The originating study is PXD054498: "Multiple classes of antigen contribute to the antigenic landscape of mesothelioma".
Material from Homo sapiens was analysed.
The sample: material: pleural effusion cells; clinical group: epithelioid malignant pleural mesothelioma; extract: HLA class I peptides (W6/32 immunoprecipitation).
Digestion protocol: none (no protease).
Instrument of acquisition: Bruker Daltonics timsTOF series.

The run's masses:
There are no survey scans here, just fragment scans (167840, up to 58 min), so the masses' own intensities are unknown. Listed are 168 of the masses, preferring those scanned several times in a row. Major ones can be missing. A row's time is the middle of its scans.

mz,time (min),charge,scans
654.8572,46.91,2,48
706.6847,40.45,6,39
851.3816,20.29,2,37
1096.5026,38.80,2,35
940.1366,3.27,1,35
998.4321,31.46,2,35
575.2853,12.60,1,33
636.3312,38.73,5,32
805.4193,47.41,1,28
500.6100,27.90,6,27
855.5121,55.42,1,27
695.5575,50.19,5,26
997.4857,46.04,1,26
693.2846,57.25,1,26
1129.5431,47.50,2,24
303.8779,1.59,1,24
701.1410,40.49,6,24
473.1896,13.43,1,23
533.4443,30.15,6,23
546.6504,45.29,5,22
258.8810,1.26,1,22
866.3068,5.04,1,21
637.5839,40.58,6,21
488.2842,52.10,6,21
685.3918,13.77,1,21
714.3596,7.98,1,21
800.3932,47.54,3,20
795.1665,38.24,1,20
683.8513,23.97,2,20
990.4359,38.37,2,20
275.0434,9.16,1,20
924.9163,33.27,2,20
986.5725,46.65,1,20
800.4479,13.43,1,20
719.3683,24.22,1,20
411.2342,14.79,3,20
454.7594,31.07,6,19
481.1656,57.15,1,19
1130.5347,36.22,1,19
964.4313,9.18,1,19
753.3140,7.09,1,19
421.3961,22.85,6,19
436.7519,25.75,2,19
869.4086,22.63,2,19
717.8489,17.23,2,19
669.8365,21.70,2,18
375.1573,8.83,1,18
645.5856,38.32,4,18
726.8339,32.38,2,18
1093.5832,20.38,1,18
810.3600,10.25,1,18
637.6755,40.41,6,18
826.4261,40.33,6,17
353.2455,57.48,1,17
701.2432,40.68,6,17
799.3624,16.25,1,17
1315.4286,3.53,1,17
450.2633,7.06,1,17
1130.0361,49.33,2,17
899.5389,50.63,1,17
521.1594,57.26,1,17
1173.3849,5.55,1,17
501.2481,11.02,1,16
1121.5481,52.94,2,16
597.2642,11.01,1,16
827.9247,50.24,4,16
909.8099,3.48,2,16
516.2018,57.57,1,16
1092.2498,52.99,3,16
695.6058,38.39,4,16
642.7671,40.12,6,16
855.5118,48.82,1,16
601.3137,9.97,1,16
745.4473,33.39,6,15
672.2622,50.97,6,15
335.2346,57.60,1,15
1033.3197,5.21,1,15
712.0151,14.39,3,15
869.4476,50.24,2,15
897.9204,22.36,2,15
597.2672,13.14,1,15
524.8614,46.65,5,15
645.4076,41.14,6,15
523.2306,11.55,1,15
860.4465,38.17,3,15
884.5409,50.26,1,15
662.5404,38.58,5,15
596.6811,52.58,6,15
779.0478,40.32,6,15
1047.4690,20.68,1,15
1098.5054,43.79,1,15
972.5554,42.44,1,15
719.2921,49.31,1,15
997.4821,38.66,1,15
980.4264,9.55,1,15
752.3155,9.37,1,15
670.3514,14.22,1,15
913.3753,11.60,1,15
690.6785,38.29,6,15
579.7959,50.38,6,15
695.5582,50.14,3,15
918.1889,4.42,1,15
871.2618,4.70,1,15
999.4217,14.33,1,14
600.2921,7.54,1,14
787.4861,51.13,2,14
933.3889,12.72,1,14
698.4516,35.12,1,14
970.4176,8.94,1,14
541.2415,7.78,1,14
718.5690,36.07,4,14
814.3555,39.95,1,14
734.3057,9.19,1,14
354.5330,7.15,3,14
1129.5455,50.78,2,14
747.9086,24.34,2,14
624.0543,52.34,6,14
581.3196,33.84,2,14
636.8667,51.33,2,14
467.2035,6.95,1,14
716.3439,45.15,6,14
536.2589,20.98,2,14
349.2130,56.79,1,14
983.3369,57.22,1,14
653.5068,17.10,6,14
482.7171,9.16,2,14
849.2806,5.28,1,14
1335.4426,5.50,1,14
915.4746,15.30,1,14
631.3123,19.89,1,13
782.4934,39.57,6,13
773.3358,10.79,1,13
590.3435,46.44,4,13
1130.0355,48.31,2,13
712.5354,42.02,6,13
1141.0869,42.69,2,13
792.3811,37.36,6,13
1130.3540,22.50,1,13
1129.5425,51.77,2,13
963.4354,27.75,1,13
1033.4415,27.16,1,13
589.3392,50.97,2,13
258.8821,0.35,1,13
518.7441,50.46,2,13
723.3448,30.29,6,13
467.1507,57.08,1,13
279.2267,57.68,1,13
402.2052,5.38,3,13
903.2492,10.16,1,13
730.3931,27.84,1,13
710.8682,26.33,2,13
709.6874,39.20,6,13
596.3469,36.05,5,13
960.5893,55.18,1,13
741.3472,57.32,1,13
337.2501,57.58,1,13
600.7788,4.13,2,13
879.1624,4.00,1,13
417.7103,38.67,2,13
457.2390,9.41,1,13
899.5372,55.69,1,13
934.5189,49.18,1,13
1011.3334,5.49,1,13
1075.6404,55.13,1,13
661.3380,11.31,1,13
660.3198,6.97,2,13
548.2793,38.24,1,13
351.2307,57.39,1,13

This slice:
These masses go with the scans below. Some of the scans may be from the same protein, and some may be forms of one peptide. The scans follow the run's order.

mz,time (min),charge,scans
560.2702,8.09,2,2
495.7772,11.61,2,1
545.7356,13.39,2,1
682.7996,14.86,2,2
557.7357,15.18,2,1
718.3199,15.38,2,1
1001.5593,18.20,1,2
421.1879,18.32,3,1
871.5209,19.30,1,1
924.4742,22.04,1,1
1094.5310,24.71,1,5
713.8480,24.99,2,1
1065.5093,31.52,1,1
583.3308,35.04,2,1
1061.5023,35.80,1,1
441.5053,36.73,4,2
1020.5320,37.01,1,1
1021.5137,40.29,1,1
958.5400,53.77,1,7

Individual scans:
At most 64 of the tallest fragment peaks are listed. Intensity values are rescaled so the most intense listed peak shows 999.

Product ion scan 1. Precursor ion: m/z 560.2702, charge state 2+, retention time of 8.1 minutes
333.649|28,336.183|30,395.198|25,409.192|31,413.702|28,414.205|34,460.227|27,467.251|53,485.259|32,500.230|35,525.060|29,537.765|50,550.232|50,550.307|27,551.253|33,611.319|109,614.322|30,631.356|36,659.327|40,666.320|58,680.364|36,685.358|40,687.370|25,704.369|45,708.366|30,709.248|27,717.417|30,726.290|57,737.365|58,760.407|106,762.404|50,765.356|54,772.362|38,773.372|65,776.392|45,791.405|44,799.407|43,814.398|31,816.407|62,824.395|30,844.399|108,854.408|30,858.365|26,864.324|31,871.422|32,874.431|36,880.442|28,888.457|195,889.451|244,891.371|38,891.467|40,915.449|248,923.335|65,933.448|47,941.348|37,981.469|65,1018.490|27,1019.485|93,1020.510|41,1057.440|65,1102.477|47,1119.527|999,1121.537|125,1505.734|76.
Candidates:
* TEEERKAAW (prob. 99%)
Interpreted peaks:
* 413.702 = b7-H2O++
* 414.205 = b7-NH3++
* 631.356 = y5
* 760.407 = y6
* 773.372 = b6
* 816.407 = a7
* 844.399 = b7
* 871.422 = y7-H2O
* 889.451 = y7
* 915.449 = b8
* 1018.490 = y8
* 1119.527 = parent

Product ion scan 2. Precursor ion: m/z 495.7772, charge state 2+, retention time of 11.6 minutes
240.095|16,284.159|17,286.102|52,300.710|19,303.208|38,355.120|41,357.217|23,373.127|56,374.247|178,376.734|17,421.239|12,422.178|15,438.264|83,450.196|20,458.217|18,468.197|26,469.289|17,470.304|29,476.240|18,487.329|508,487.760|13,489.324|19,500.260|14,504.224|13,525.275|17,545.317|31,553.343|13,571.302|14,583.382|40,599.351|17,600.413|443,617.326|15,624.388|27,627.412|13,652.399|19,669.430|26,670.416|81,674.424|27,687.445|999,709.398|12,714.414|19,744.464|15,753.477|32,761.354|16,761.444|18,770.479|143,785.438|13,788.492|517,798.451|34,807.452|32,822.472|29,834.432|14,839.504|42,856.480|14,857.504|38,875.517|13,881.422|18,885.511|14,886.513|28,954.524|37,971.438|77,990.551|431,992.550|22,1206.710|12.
Candidates:
* DSTSLLAKR (prob. 99%)
Interpreted peaks:
* 286.102 = b3-H2O
* 300.710 = y5++
* 303.208 = y2
* 357.217 = y3-NH3
* 373.127 = b4-H2O
* 374.247 = y3
* 438.264 = y8++
* 470.304 = y4-NH3
* 487.329 = y4
* 504.224 = b5
* 583.382 = y5-NH3
* 600.413 = y5
* 669.430 = y6-H2O
* 670.416 = y6-NH3
* 687.445 = y6
* 770.479 = y7-H2O
* 788.492 = y7
* 857.504 = y8-H2O
* 875.517 = y8
* 990.551 = parent

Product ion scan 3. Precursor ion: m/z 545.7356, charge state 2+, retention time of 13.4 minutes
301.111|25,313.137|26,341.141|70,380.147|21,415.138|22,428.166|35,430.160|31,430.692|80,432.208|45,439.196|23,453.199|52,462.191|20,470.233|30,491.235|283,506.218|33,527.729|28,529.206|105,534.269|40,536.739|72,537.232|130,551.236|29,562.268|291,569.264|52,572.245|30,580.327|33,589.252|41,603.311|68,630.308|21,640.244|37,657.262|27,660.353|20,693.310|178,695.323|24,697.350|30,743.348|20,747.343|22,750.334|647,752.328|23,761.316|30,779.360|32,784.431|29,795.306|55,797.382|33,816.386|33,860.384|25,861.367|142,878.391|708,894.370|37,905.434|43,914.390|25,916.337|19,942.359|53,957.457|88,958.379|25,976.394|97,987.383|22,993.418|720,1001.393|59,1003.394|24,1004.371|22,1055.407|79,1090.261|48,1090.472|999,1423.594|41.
Candidates:
* PDQGMAGMQR (prob. 99%)
Interpreted peaks:
* 301.111 = int DQG
* 341.141 = b3
* 491.235 = y4
* 529.206 = b5
* 536.739 = parent-H2O++
* 537.232 = parent-NH3++
* 562.268 = y5
* 657.262 = b7
* 693.310 = y6
* 750.334 = y7
* 861.367 = y8-NH3
* 878.391 = y8
* 976.394 = y9-NH3
* 993.418 = y9
* 1090.472 = parent

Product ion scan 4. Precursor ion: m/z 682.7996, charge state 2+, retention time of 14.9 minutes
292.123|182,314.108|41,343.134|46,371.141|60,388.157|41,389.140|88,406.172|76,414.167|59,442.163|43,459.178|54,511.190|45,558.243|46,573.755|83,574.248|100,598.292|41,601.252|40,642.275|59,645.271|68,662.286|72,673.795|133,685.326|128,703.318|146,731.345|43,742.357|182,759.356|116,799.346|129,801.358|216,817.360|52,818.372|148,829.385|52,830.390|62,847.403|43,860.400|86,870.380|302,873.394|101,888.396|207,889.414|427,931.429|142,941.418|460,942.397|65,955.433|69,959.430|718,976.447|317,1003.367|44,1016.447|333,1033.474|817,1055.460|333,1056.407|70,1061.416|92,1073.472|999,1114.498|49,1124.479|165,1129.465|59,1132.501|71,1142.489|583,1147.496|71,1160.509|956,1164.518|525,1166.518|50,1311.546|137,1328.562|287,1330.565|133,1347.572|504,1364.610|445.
Candidates:
* EAMGSARGGAANSW (prob. 99%)
Interpreted peaks:
* 292.123 = y2
* 314.108 = b3-H2O
* 371.141 = b4-H2O
* 388.157 = y3-H2O
* 389.140 = b4
* 406.172 = y3
* 573.755 = y12-H2O++
* 574.248 = y12-NH3++
* 645.271 = y7-NH3
* 662.286 = y7
* 673.795 = parent-H2O++
* 703.318 = b7
* 799.346 = b9-H2O
* 801.358 = y8-NH3
* 817.360 = b9
* 818.372 = y8
* 860.400 = a10
* 870.380 = b10-H2O
* 888.396 = b10
* 889.414 = y9
* 931.429 = a11
* 941.418 = b11-H2O
* 942.397 = b11-NH3
* 959.430 = b11
* 976.447 = y10
* 1016.447 = y11-NH3
* 1033.474 = y11
* 1055.460 = b12-H2O
* 1073.472 = b12
* 1132.501 = a13
* 1142.489 = b13-H2O
* 1147.496 = y12-NH3
* 1160.509 = b13
* 1164.518 = y12
* 1364.610 = parent

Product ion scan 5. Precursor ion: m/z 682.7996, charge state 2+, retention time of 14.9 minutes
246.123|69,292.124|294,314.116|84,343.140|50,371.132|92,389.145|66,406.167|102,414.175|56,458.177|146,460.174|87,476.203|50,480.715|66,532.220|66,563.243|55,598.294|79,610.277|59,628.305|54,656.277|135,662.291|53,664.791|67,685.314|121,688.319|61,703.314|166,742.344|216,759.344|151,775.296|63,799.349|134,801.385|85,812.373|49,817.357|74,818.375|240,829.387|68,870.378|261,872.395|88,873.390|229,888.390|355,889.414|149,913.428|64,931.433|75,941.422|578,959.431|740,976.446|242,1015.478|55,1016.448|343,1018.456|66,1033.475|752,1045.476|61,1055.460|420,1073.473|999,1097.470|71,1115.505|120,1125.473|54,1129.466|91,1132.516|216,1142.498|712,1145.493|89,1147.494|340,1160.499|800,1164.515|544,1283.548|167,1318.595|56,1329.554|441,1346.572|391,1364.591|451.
The same precursor as scan 4 and at about the same time. The peaks in common include scan 4's y2, y3, y7, y8, y9, y10, y11 and y12.
Candidates:
* EAMGSARGGAANSW (prob. 99%)
Interpreted peaks:
* 292.124 = y2
* 314.116 = b3-H2O
* 371.132 = b4-H2O
* 389.145 = b4
* 406.167 = y3
* 458.177 = b5-H2O
* 460.174 = y4-NH3
* 662.291 = y7
* 685.314 = b7-H2O
* 703.314 = b7
* 799.349 = b9-H2O
* 817.357 = b9
* 818.375 = y8
* 870.378 = b10-H2O
* 872.395 = y9-NH3
* 888.390 = b10
* 889.414 = y9
* 931.433 = a11
* 941.422 = b11-H2O
* 959.431 = b11
* 976.446 = y10
* 1015.478 = y11-H2O
* 1016.448 = y11-NH3
* 1033.475 = y11
* 1045.476 = a12
* 1055.460 = b12-H2O
* 1073.473 = b12
* 1132.516 = a13
* 1142.498 = b13-H2O
* 1147.494 = y12-NH3
* 1160.499 = b13
* 1164.515 = y12
* 1364.591 = parent

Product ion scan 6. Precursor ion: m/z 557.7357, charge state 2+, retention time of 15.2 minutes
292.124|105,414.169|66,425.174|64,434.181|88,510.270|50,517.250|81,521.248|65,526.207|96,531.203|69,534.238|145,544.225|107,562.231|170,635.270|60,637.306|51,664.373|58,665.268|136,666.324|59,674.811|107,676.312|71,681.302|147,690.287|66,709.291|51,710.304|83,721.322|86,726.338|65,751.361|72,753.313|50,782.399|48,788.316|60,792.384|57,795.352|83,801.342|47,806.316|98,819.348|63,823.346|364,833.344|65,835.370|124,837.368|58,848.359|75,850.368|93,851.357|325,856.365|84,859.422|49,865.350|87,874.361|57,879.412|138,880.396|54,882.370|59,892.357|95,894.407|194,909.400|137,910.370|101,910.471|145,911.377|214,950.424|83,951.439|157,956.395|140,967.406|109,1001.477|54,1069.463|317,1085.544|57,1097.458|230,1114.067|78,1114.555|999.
Candidates:
* GTHEHFNSW (prob. 99%)
Interpreted peaks:
* 292.124 = y2
* 425.174 = b4
* 534.238 = a5
* 544.225 = b5-H2O
* 562.231 = b5
* 681.302 = a6
* 690.287 = y5
* 709.291 = b6
* 795.352 = a7
* 801.342 = y6-H2O
* 806.316 = b7-NH3
* 819.348 = y6
* 823.346 = b7
* 882.370 = a8
* 892.357 = b8-H2O
* 910.370 = b8
* 956.395 = y7

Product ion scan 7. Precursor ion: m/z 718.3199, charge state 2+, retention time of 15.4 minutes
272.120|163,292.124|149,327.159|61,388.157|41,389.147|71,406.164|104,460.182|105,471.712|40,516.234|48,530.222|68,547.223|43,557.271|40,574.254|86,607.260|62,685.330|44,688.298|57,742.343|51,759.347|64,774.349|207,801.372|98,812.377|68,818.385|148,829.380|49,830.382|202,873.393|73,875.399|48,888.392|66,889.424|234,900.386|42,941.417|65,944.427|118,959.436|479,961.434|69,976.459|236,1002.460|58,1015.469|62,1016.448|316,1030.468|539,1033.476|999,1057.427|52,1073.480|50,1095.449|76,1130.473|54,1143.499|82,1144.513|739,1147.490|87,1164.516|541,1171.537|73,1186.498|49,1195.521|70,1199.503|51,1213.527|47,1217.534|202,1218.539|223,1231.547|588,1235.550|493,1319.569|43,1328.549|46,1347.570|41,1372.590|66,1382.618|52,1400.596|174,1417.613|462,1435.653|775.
Against scan 4, this peptide measures about 71.04 Da heavier. Shared peaks include scan 4's y2, y3, y8, y9, y10, y11 and y12. Moved by the same mass: that scan's b4 to 460.182 (b5 here), b7 to 774.349 (b8 here), b9 to 888.392 (b10 here), b10 to 959.436 (b11 here), b11 to 1030.468 (b12 here).
Candidates:
* AEAMGSARGGAANSW (prob. 99%)
Interpreted peaks:
* 272.120 = b3
* 292.124 = y2
* 388.157 = y3-H2O
* 389.147 = y3-NH3
* 406.164 = y3
* 460.182 = b5
* 471.712 = b11-NH3++
* 530.222 = y5-H2O
* 547.223 = b6
* 574.254 = y12-NH3++
* 607.260 = b14-H2O++
* 774.349 = b8
* 801.372 = y8-NH3
* 818.385 = y8
* 888.392 = b10
* 889.424 = y9
* 941.417 = b11-H2O
* 959.436 = b11
* 976.459 = y10
* 1002.460 = a12
* 1015.469 = y11-H2O
* 1016.448 = y11-NH3
* 1030.468 = b12
* 1033.476 = y11
* 1144.513 = b13
* 1147.490 = y12-NH3
* 1164.516 = y12
* 1213.527 = b14-H2O
* 1217.534 = y13-H2O
* 1218.539 = y13-NH3
* 1231.547 = b14
* 1235.550 = y13
* 1347.570 = y14-NH3

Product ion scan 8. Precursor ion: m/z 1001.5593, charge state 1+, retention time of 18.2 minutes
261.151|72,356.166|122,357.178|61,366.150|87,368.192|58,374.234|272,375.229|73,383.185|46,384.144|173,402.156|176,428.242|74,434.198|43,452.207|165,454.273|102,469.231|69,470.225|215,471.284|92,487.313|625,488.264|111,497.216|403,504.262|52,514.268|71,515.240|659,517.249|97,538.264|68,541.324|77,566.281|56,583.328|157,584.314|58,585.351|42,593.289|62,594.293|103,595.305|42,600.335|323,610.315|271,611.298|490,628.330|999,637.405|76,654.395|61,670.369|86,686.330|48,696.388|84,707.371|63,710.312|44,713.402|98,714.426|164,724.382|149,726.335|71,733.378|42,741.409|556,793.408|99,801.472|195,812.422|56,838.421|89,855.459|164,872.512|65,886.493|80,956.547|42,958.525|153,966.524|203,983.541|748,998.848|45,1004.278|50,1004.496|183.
Candidates:
* EASNILLNK (prob. 99%)
Interpreted peaks:
* 261.151 = y2
* 374.234 = y3
* 384.144 = b4-H2O
* 402.156 = b4
* 428.242 = int SNIL
* 487.313 = y4
* 497.216 = b5-H2O
* 515.240 = b5
* 600.335 = a6
* 610.315 = b6-H2O
* 611.298 = b6-NH3
* 628.330 = b6
* 713.402 = a7
* 714.426 = y6
* 724.382 = b7-NH3
* 741.409 = b7
* 801.472 = y7
* 838.421 = b8-NH3
* 855.459 = b8
* 872.512 = y8
* 983.541 = parent-H2O

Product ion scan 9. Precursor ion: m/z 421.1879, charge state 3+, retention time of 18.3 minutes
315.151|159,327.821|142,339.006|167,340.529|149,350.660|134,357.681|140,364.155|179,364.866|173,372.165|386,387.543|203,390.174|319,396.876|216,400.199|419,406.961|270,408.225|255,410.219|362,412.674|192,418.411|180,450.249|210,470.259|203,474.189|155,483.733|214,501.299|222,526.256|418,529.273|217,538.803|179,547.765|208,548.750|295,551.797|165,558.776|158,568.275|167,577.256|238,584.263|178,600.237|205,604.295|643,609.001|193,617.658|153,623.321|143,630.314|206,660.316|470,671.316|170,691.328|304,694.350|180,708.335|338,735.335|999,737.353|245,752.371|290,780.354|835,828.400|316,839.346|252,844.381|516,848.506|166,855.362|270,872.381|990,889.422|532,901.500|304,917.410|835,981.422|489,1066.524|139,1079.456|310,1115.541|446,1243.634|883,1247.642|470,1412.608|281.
Candidates:
* HRFYMHHSF (prob. 80%)
Interpreted peaks:
* 372.165 = y3-H2O
* 390.174 = y3
* 548.750 = b8++
* 604.295 = b4
* 735.335 = b5
* 855.362 = b6-NH3
* 1079.456 = b8-NH3

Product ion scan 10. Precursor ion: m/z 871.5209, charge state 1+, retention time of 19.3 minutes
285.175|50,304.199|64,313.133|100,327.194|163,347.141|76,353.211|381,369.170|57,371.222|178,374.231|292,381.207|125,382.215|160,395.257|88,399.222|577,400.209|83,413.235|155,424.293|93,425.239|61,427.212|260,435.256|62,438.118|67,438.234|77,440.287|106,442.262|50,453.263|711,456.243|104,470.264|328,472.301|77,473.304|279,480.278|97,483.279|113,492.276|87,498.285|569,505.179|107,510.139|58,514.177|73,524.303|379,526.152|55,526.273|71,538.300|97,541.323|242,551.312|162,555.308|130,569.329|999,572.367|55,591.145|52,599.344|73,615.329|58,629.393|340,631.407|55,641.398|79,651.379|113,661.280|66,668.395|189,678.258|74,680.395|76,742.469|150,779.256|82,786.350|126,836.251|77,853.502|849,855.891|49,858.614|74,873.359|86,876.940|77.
Candidates:
* ELGVVAVGK (prob. 99%)
Interpreted peaks:
* 327.194 = int GVVA
* 371.222 = a4
* 374.231 = y4
* 381.207 = b4-H2O
* 399.222 = b4
* 473.304 = y5
* 480.278 = b5-H2O
* 498.285 = b5
* 541.323 = a6
* 551.312 = b6-H2O
* 569.329 = b6
* 572.367 = y6
* 629.393 = y7
* 668.395 = b7
* 742.469 = y8
* 853.502 = parent-H2O

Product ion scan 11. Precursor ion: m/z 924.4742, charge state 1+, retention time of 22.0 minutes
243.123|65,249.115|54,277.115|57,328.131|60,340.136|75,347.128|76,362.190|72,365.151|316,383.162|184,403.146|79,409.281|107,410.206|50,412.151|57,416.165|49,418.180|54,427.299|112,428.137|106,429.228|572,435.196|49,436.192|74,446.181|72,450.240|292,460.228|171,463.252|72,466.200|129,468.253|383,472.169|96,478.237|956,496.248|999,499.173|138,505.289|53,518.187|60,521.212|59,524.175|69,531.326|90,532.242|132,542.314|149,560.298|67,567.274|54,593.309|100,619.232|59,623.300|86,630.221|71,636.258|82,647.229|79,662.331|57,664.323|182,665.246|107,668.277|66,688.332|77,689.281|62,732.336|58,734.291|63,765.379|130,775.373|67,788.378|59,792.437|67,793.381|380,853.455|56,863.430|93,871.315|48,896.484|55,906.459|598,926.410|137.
Candidates:
* AHSSLPAEL (prob. 99%)
Interpreted peaks:
* 365.151 = b4-H2O
* 383.162 = b4
* 429.228 = y4
* 468.253 = a5
* 478.237 = b5-H2O
* 496.248 = b5
* 542.314 = y5
* 593.309 = b6
* 664.323 = b7
* 765.379 = a8
* 775.373 = b8-H2O
* 793.381 = b8
* 853.455 = y8
* 906.459 = parent-H2O

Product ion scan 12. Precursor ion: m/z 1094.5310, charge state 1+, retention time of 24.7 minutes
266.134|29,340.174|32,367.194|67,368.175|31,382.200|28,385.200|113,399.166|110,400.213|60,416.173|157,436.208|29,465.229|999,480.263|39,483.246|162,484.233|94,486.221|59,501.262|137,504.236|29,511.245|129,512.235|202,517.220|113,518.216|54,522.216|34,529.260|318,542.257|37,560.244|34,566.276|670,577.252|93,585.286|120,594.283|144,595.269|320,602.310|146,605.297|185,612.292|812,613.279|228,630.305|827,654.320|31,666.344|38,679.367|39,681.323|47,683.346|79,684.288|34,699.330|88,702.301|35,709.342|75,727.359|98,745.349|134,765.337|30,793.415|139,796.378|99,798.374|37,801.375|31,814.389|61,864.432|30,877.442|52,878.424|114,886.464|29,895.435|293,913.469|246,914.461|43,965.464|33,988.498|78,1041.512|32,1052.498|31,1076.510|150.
Candidates:
* ETANITPSVY (prob. 99%)
Interpreted peaks:
* 368.175 = y3
* 385.200 = int TPSV
* 400.213 = int TANI
* 416.173 = b4
* 465.229 = y4
* 501.262 = a5
* 511.245 = b5-H2O
* 512.235 = b5-NH3
* 529.260 = b5
* 566.276 = y5
* 602.310 = a6
* 612.292 = b6-H2O
* 613.279 = b6-NH3
* 630.305 = b6
* 679.367 = y6
* 709.342 = b7-H2O
* 727.359 = b7
* 793.415 = y7
* 796.378 = b8-H2O
* 814.389 = b8
* 864.432 = y8
* 895.435 = b9-H2O
* 913.469 = b9
* 914.461 = b9 iso1
* 965.464 = y9
* 1076.510 = parent-H2O

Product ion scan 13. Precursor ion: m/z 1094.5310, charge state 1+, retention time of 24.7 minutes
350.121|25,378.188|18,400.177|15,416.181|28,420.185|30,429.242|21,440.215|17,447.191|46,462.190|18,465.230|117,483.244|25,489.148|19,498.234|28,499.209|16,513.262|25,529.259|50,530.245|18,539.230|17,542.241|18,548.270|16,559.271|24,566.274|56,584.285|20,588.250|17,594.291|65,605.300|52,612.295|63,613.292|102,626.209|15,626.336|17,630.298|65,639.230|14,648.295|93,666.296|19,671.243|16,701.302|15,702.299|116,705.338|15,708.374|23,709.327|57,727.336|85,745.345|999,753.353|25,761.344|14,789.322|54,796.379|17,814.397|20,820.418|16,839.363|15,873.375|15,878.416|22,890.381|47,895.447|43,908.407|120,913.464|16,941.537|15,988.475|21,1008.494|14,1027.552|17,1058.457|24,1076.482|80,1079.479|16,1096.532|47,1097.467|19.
Same precursor as scan 12 and at about the same time. Recurring here: scan 12's b4, b5, b6, b8, b9, y4 and y5.
Candidates:
* ETANITPSVY (prob. 99%)
Interpreted peaks:
* 416.181 = b4
* 465.230 = y4
* 529.259 = b5
* 548.270 = y5-H2O
* 566.274 = y5
* 612.295 = b6-H2O
* 613.292 = b6-NH3
* 630.298 = b6
* 709.327 = b7-H2O
* 727.336 = b7
* 796.379 = b8-H2O
* 814.397 = b8
* 895.447 = b9-H2O
* 913.464 = b9
* 1076.482 = parent-H2O

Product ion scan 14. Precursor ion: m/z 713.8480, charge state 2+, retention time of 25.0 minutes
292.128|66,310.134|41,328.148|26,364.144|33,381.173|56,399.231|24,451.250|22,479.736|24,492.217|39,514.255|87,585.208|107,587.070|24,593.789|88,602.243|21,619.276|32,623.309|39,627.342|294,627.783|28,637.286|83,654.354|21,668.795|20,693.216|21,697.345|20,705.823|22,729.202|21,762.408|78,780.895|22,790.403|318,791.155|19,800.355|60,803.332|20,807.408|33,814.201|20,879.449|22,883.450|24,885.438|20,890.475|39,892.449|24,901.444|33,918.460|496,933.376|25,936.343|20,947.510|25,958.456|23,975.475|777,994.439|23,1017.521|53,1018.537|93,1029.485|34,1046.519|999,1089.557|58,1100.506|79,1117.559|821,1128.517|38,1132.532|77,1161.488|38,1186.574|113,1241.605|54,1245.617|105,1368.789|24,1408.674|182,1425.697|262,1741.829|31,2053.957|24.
Candidates:
* REIDLYQGAAQY (prob. 99%)
Interpreted peaks:
* 292.128 = y2-H2O
* 310.134 = y2
* 364.144 = y3-NH3
* 381.173 = y3
* 399.231 = b3
* 479.736 = b8-NH3++
* 514.255 = b4
* 623.309 = b11++
* 627.342 = b5
* 637.286 = y6
* 762.408 = a6
* 790.403 = b6
* 800.355 = y7
* 890.475 = a7
* 901.444 = b7-NH3
* 918.460 = b7
* 958.456 = b8-NH3
* 975.475 = b8
* 1029.485 = b9-NH3
* 1046.519 = b9
* 1089.557 = a10
* 1100.506 = b10-NH3
* 1117.559 = b10
* 1245.617 = b11

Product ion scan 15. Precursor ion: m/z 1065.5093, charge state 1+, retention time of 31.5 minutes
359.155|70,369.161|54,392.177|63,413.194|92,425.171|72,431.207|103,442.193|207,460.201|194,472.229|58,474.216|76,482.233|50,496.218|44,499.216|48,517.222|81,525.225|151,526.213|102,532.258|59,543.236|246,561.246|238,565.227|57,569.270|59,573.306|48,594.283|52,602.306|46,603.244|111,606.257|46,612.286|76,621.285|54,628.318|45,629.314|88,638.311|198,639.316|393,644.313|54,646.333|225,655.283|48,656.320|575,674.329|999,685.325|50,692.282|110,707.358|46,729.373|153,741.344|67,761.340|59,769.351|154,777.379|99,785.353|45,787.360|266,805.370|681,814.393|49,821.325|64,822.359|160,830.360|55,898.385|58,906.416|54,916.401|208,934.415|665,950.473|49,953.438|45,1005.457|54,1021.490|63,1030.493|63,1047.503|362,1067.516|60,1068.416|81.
Candidates:
* DKDTTIMEL (prob. 99%)
Interpreted peaks:
* 359.155 = b3
* 392.177 = y3
* 431.207 = int DTTI
* 442.193 = b4-H2O
* 460.201 = b4
* 543.236 = b5-H2O
* 561.246 = b5
* 646.333 = a6
* 656.320 = b6-H2O
* 674.329 = b6
* 707.358 = y6
* 777.379 = a7
* 787.360 = b7-H2O
* 805.370 = b7
* 906.416 = a8
* 916.401 = b8-H2O
* 934.415 = b8
* 950.473 = y8
* 1047.503 = parent-H2O

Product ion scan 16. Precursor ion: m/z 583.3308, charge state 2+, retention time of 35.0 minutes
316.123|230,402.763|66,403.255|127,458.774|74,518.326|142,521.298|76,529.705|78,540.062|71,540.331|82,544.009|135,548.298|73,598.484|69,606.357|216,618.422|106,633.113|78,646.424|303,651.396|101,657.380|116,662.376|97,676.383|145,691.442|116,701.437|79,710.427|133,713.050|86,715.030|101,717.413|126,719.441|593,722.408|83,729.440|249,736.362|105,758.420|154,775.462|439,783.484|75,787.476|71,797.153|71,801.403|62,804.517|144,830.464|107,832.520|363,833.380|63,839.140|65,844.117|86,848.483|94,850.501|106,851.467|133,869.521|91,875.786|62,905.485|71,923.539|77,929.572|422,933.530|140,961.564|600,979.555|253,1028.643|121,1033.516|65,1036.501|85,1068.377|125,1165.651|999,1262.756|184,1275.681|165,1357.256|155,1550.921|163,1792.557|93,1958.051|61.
Candidates:
* SVKKYILEW (prob. 99%)
Interpreted peaks:
* 316.123 = y2-H2O
* 518.326 = int KYIL
* 606.357 = b5
* 691.442 = a6
* 701.437 = b6-H2O
* 719.441 = b6
* 832.520 = b7
* 851.467 = y6
* 961.564 = b8
* 979.555 = y7
* 1165.651 = parent

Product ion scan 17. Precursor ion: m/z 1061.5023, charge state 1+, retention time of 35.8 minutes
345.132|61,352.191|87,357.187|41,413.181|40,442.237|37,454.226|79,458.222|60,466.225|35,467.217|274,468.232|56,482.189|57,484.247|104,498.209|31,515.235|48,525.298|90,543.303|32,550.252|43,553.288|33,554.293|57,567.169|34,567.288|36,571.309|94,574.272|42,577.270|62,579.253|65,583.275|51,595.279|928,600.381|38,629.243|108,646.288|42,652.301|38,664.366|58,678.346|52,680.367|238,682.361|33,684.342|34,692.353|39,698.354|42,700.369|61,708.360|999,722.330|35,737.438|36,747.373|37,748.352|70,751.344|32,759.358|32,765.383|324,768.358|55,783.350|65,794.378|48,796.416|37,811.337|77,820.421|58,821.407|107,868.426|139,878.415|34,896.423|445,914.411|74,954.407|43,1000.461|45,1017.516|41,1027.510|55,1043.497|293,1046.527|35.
Candidates:
* HITDQIGMF (prob. 99%)
Interpreted peaks:
* 345.132 = int TDQ
* 352.191 = b3
* 458.222 = int ITDQ
* 467.217 = b4
* 567.288 = a5
* 577.270 = b5-H2O
* 595.279 = b5
* 680.367 = a6
* 708.360 = b6
* 747.373 = b7-H2O
* 748.352 = b7-NH3
* 765.383 = b7
* 868.426 = a8
* 878.415 = b8-H2O
* 896.423 = b8
* 1043.497 = parent-H2O

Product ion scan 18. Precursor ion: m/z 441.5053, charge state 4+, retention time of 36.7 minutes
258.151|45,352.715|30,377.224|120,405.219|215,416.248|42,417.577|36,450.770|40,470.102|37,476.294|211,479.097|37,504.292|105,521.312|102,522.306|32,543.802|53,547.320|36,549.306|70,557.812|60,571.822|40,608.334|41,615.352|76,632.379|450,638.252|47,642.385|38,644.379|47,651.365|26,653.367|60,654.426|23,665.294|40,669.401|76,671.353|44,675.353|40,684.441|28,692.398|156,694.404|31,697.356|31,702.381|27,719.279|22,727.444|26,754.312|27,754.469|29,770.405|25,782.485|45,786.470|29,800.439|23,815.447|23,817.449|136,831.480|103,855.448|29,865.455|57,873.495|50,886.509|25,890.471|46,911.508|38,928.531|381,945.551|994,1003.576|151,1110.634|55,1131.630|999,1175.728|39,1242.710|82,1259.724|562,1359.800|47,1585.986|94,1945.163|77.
Candidates: no confident match

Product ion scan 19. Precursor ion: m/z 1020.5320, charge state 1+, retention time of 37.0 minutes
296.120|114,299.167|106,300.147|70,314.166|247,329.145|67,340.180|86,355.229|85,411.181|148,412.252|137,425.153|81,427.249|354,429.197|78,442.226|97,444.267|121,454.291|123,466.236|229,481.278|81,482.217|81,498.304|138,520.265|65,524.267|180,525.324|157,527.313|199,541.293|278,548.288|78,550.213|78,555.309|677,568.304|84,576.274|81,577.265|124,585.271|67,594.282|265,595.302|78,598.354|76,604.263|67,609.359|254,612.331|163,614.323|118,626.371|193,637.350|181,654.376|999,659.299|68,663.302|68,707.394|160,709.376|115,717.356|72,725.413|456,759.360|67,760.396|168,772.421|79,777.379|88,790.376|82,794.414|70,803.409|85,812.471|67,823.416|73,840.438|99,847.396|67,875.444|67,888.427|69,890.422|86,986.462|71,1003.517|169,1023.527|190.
Candidates:
* AELLQVANY (prob. 99%)
Interpreted peaks:
* 296.120 = y2
* 299.167 = int QVA
* 314.166 = b3
* 355.229 = int LLQ
* 412.252 = int LQVA
* 427.249 = b4
* 454.291 = int LLQV
* 466.236 = y4
* 527.313 = a5
* 555.309 = b5
* 577.265 = y5-NH3
* 594.282 = y5
* 637.350 = b6-NH3
* 654.376 = b6
* 707.394 = b7-H2O
* 725.413 = b7
* 803.409 = y7-NH3
* 1003.517 = parent-NH3

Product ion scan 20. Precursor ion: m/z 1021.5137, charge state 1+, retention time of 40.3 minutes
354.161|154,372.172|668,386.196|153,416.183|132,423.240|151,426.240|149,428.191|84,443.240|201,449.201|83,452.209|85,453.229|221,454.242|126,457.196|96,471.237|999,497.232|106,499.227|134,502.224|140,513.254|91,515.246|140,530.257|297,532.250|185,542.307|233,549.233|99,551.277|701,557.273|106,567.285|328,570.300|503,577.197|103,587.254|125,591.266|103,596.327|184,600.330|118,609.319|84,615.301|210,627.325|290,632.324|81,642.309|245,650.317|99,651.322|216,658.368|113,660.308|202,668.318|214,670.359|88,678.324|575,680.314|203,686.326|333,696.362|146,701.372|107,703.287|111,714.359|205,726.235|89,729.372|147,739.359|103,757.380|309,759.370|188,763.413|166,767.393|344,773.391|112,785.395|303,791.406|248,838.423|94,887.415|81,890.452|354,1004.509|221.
Candidates:
* EELVVGSAAF (prob. 99%)
Interpreted peaks:
* 372.172 = b3
* 443.240 = a4
* 452.209 = y5
* 471.237 = b4
* 542.307 = a5
* 551.277 = y6
* 570.300 = b5
* 609.319 = b6-H2O
* 627.325 = b6
* 632.324 = y7-H2O
* 714.359 = b7
* 767.393 = b8-H2O
* 785.395 = b8
* 838.423 = b9-H2O

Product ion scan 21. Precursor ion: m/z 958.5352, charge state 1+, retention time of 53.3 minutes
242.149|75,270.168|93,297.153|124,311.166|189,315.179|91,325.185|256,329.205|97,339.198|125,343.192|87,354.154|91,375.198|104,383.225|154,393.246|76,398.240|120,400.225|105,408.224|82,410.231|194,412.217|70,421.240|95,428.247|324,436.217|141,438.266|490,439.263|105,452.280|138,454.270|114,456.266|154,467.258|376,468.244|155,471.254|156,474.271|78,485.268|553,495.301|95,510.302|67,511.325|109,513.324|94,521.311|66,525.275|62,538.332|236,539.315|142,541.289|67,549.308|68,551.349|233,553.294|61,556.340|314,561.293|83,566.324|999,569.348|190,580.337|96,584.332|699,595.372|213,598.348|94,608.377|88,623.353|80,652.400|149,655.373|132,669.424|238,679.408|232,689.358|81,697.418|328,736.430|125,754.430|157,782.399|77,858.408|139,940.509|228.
Candidates:
* GVIQSVIGW (prob. 98%)
Interpreted peaks:
* 375.198 = y3
* 398.240 = b4
* 428.247 = int VIQS
* 467.258 = b5-H2O
* 468.244 = b5-NH3
* 474.271 = y4
* 485.268 = b5
* 556.340 = a6
* 561.293 = y5
* 566.324 = b6-H2O
* 584.332 = b6
* 669.424 = a7
* 679.408 = b7-H2O
* 689.358 = y6
* 697.418 = b7
* 736.430 = b8-H2O
* 754.430 = b8
* 940.509 = parent-H2O

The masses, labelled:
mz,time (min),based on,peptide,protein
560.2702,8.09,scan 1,TEEERKAAW,ATRX
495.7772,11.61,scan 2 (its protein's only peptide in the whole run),DSTSLLAKR,JRKL (rests on one peptide)
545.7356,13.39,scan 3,PDQGMAGMQR,MYO1F
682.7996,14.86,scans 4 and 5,EAMGSARGGAANSW,APOBR
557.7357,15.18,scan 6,GTHEHFNSW,MYO1F
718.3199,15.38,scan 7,AEAMGSARGGAANSW,APOBR
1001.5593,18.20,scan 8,EASNILLNK,MYO1F
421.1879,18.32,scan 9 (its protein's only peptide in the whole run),HRFYMHHSF (uncertain),"CCNT2, if the peptide is right (rests on one peptide)"
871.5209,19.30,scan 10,ELGVVAVGK,APOBR
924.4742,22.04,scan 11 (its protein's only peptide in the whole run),AHSSLPAEL,UPRT (rests on one peptide)
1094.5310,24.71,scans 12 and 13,ETANITPSVY,DOP1A
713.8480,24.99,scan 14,REIDLYQGAAQY,MYO1F
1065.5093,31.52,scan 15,DKDTTIMEL,ATRX
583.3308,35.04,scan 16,SVKKYILEW,IL6ST
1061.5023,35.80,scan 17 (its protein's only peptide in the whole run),HITDQIGMF,GOT2 (or a close relative) (rests on one peptide)
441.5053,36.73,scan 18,not assigned,-
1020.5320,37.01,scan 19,AELLQVANY,P4HA2
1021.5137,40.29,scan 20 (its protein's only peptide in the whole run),EELVVGSAAF,PEX26 (rests on one peptide)
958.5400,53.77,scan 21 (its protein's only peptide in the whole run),GVIQSVIGW,CDS2 (rests on one peptide)

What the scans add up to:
- Scans 1 and 15: 2 peptides of Transcriptional regulator ATRX (ATRX, P46100). These scans cover residues 896-904 and 2267-2275 of its 2492 residues.
- Scans 3, 6, 8 and 14: 4 peptides of Unconventional myosin-If (MYO1F, O00160). These scans cover residues 69-80, 488-496, 719-727 and 1011-1020 of its 1098 residues.
- Scans 4, 5, 7 and 10: 3 peptides of Apolipoprotein B receptor (APOBR, Q0VD83). These scans cover residues 46-54 and 969-983 of its 1097 residues.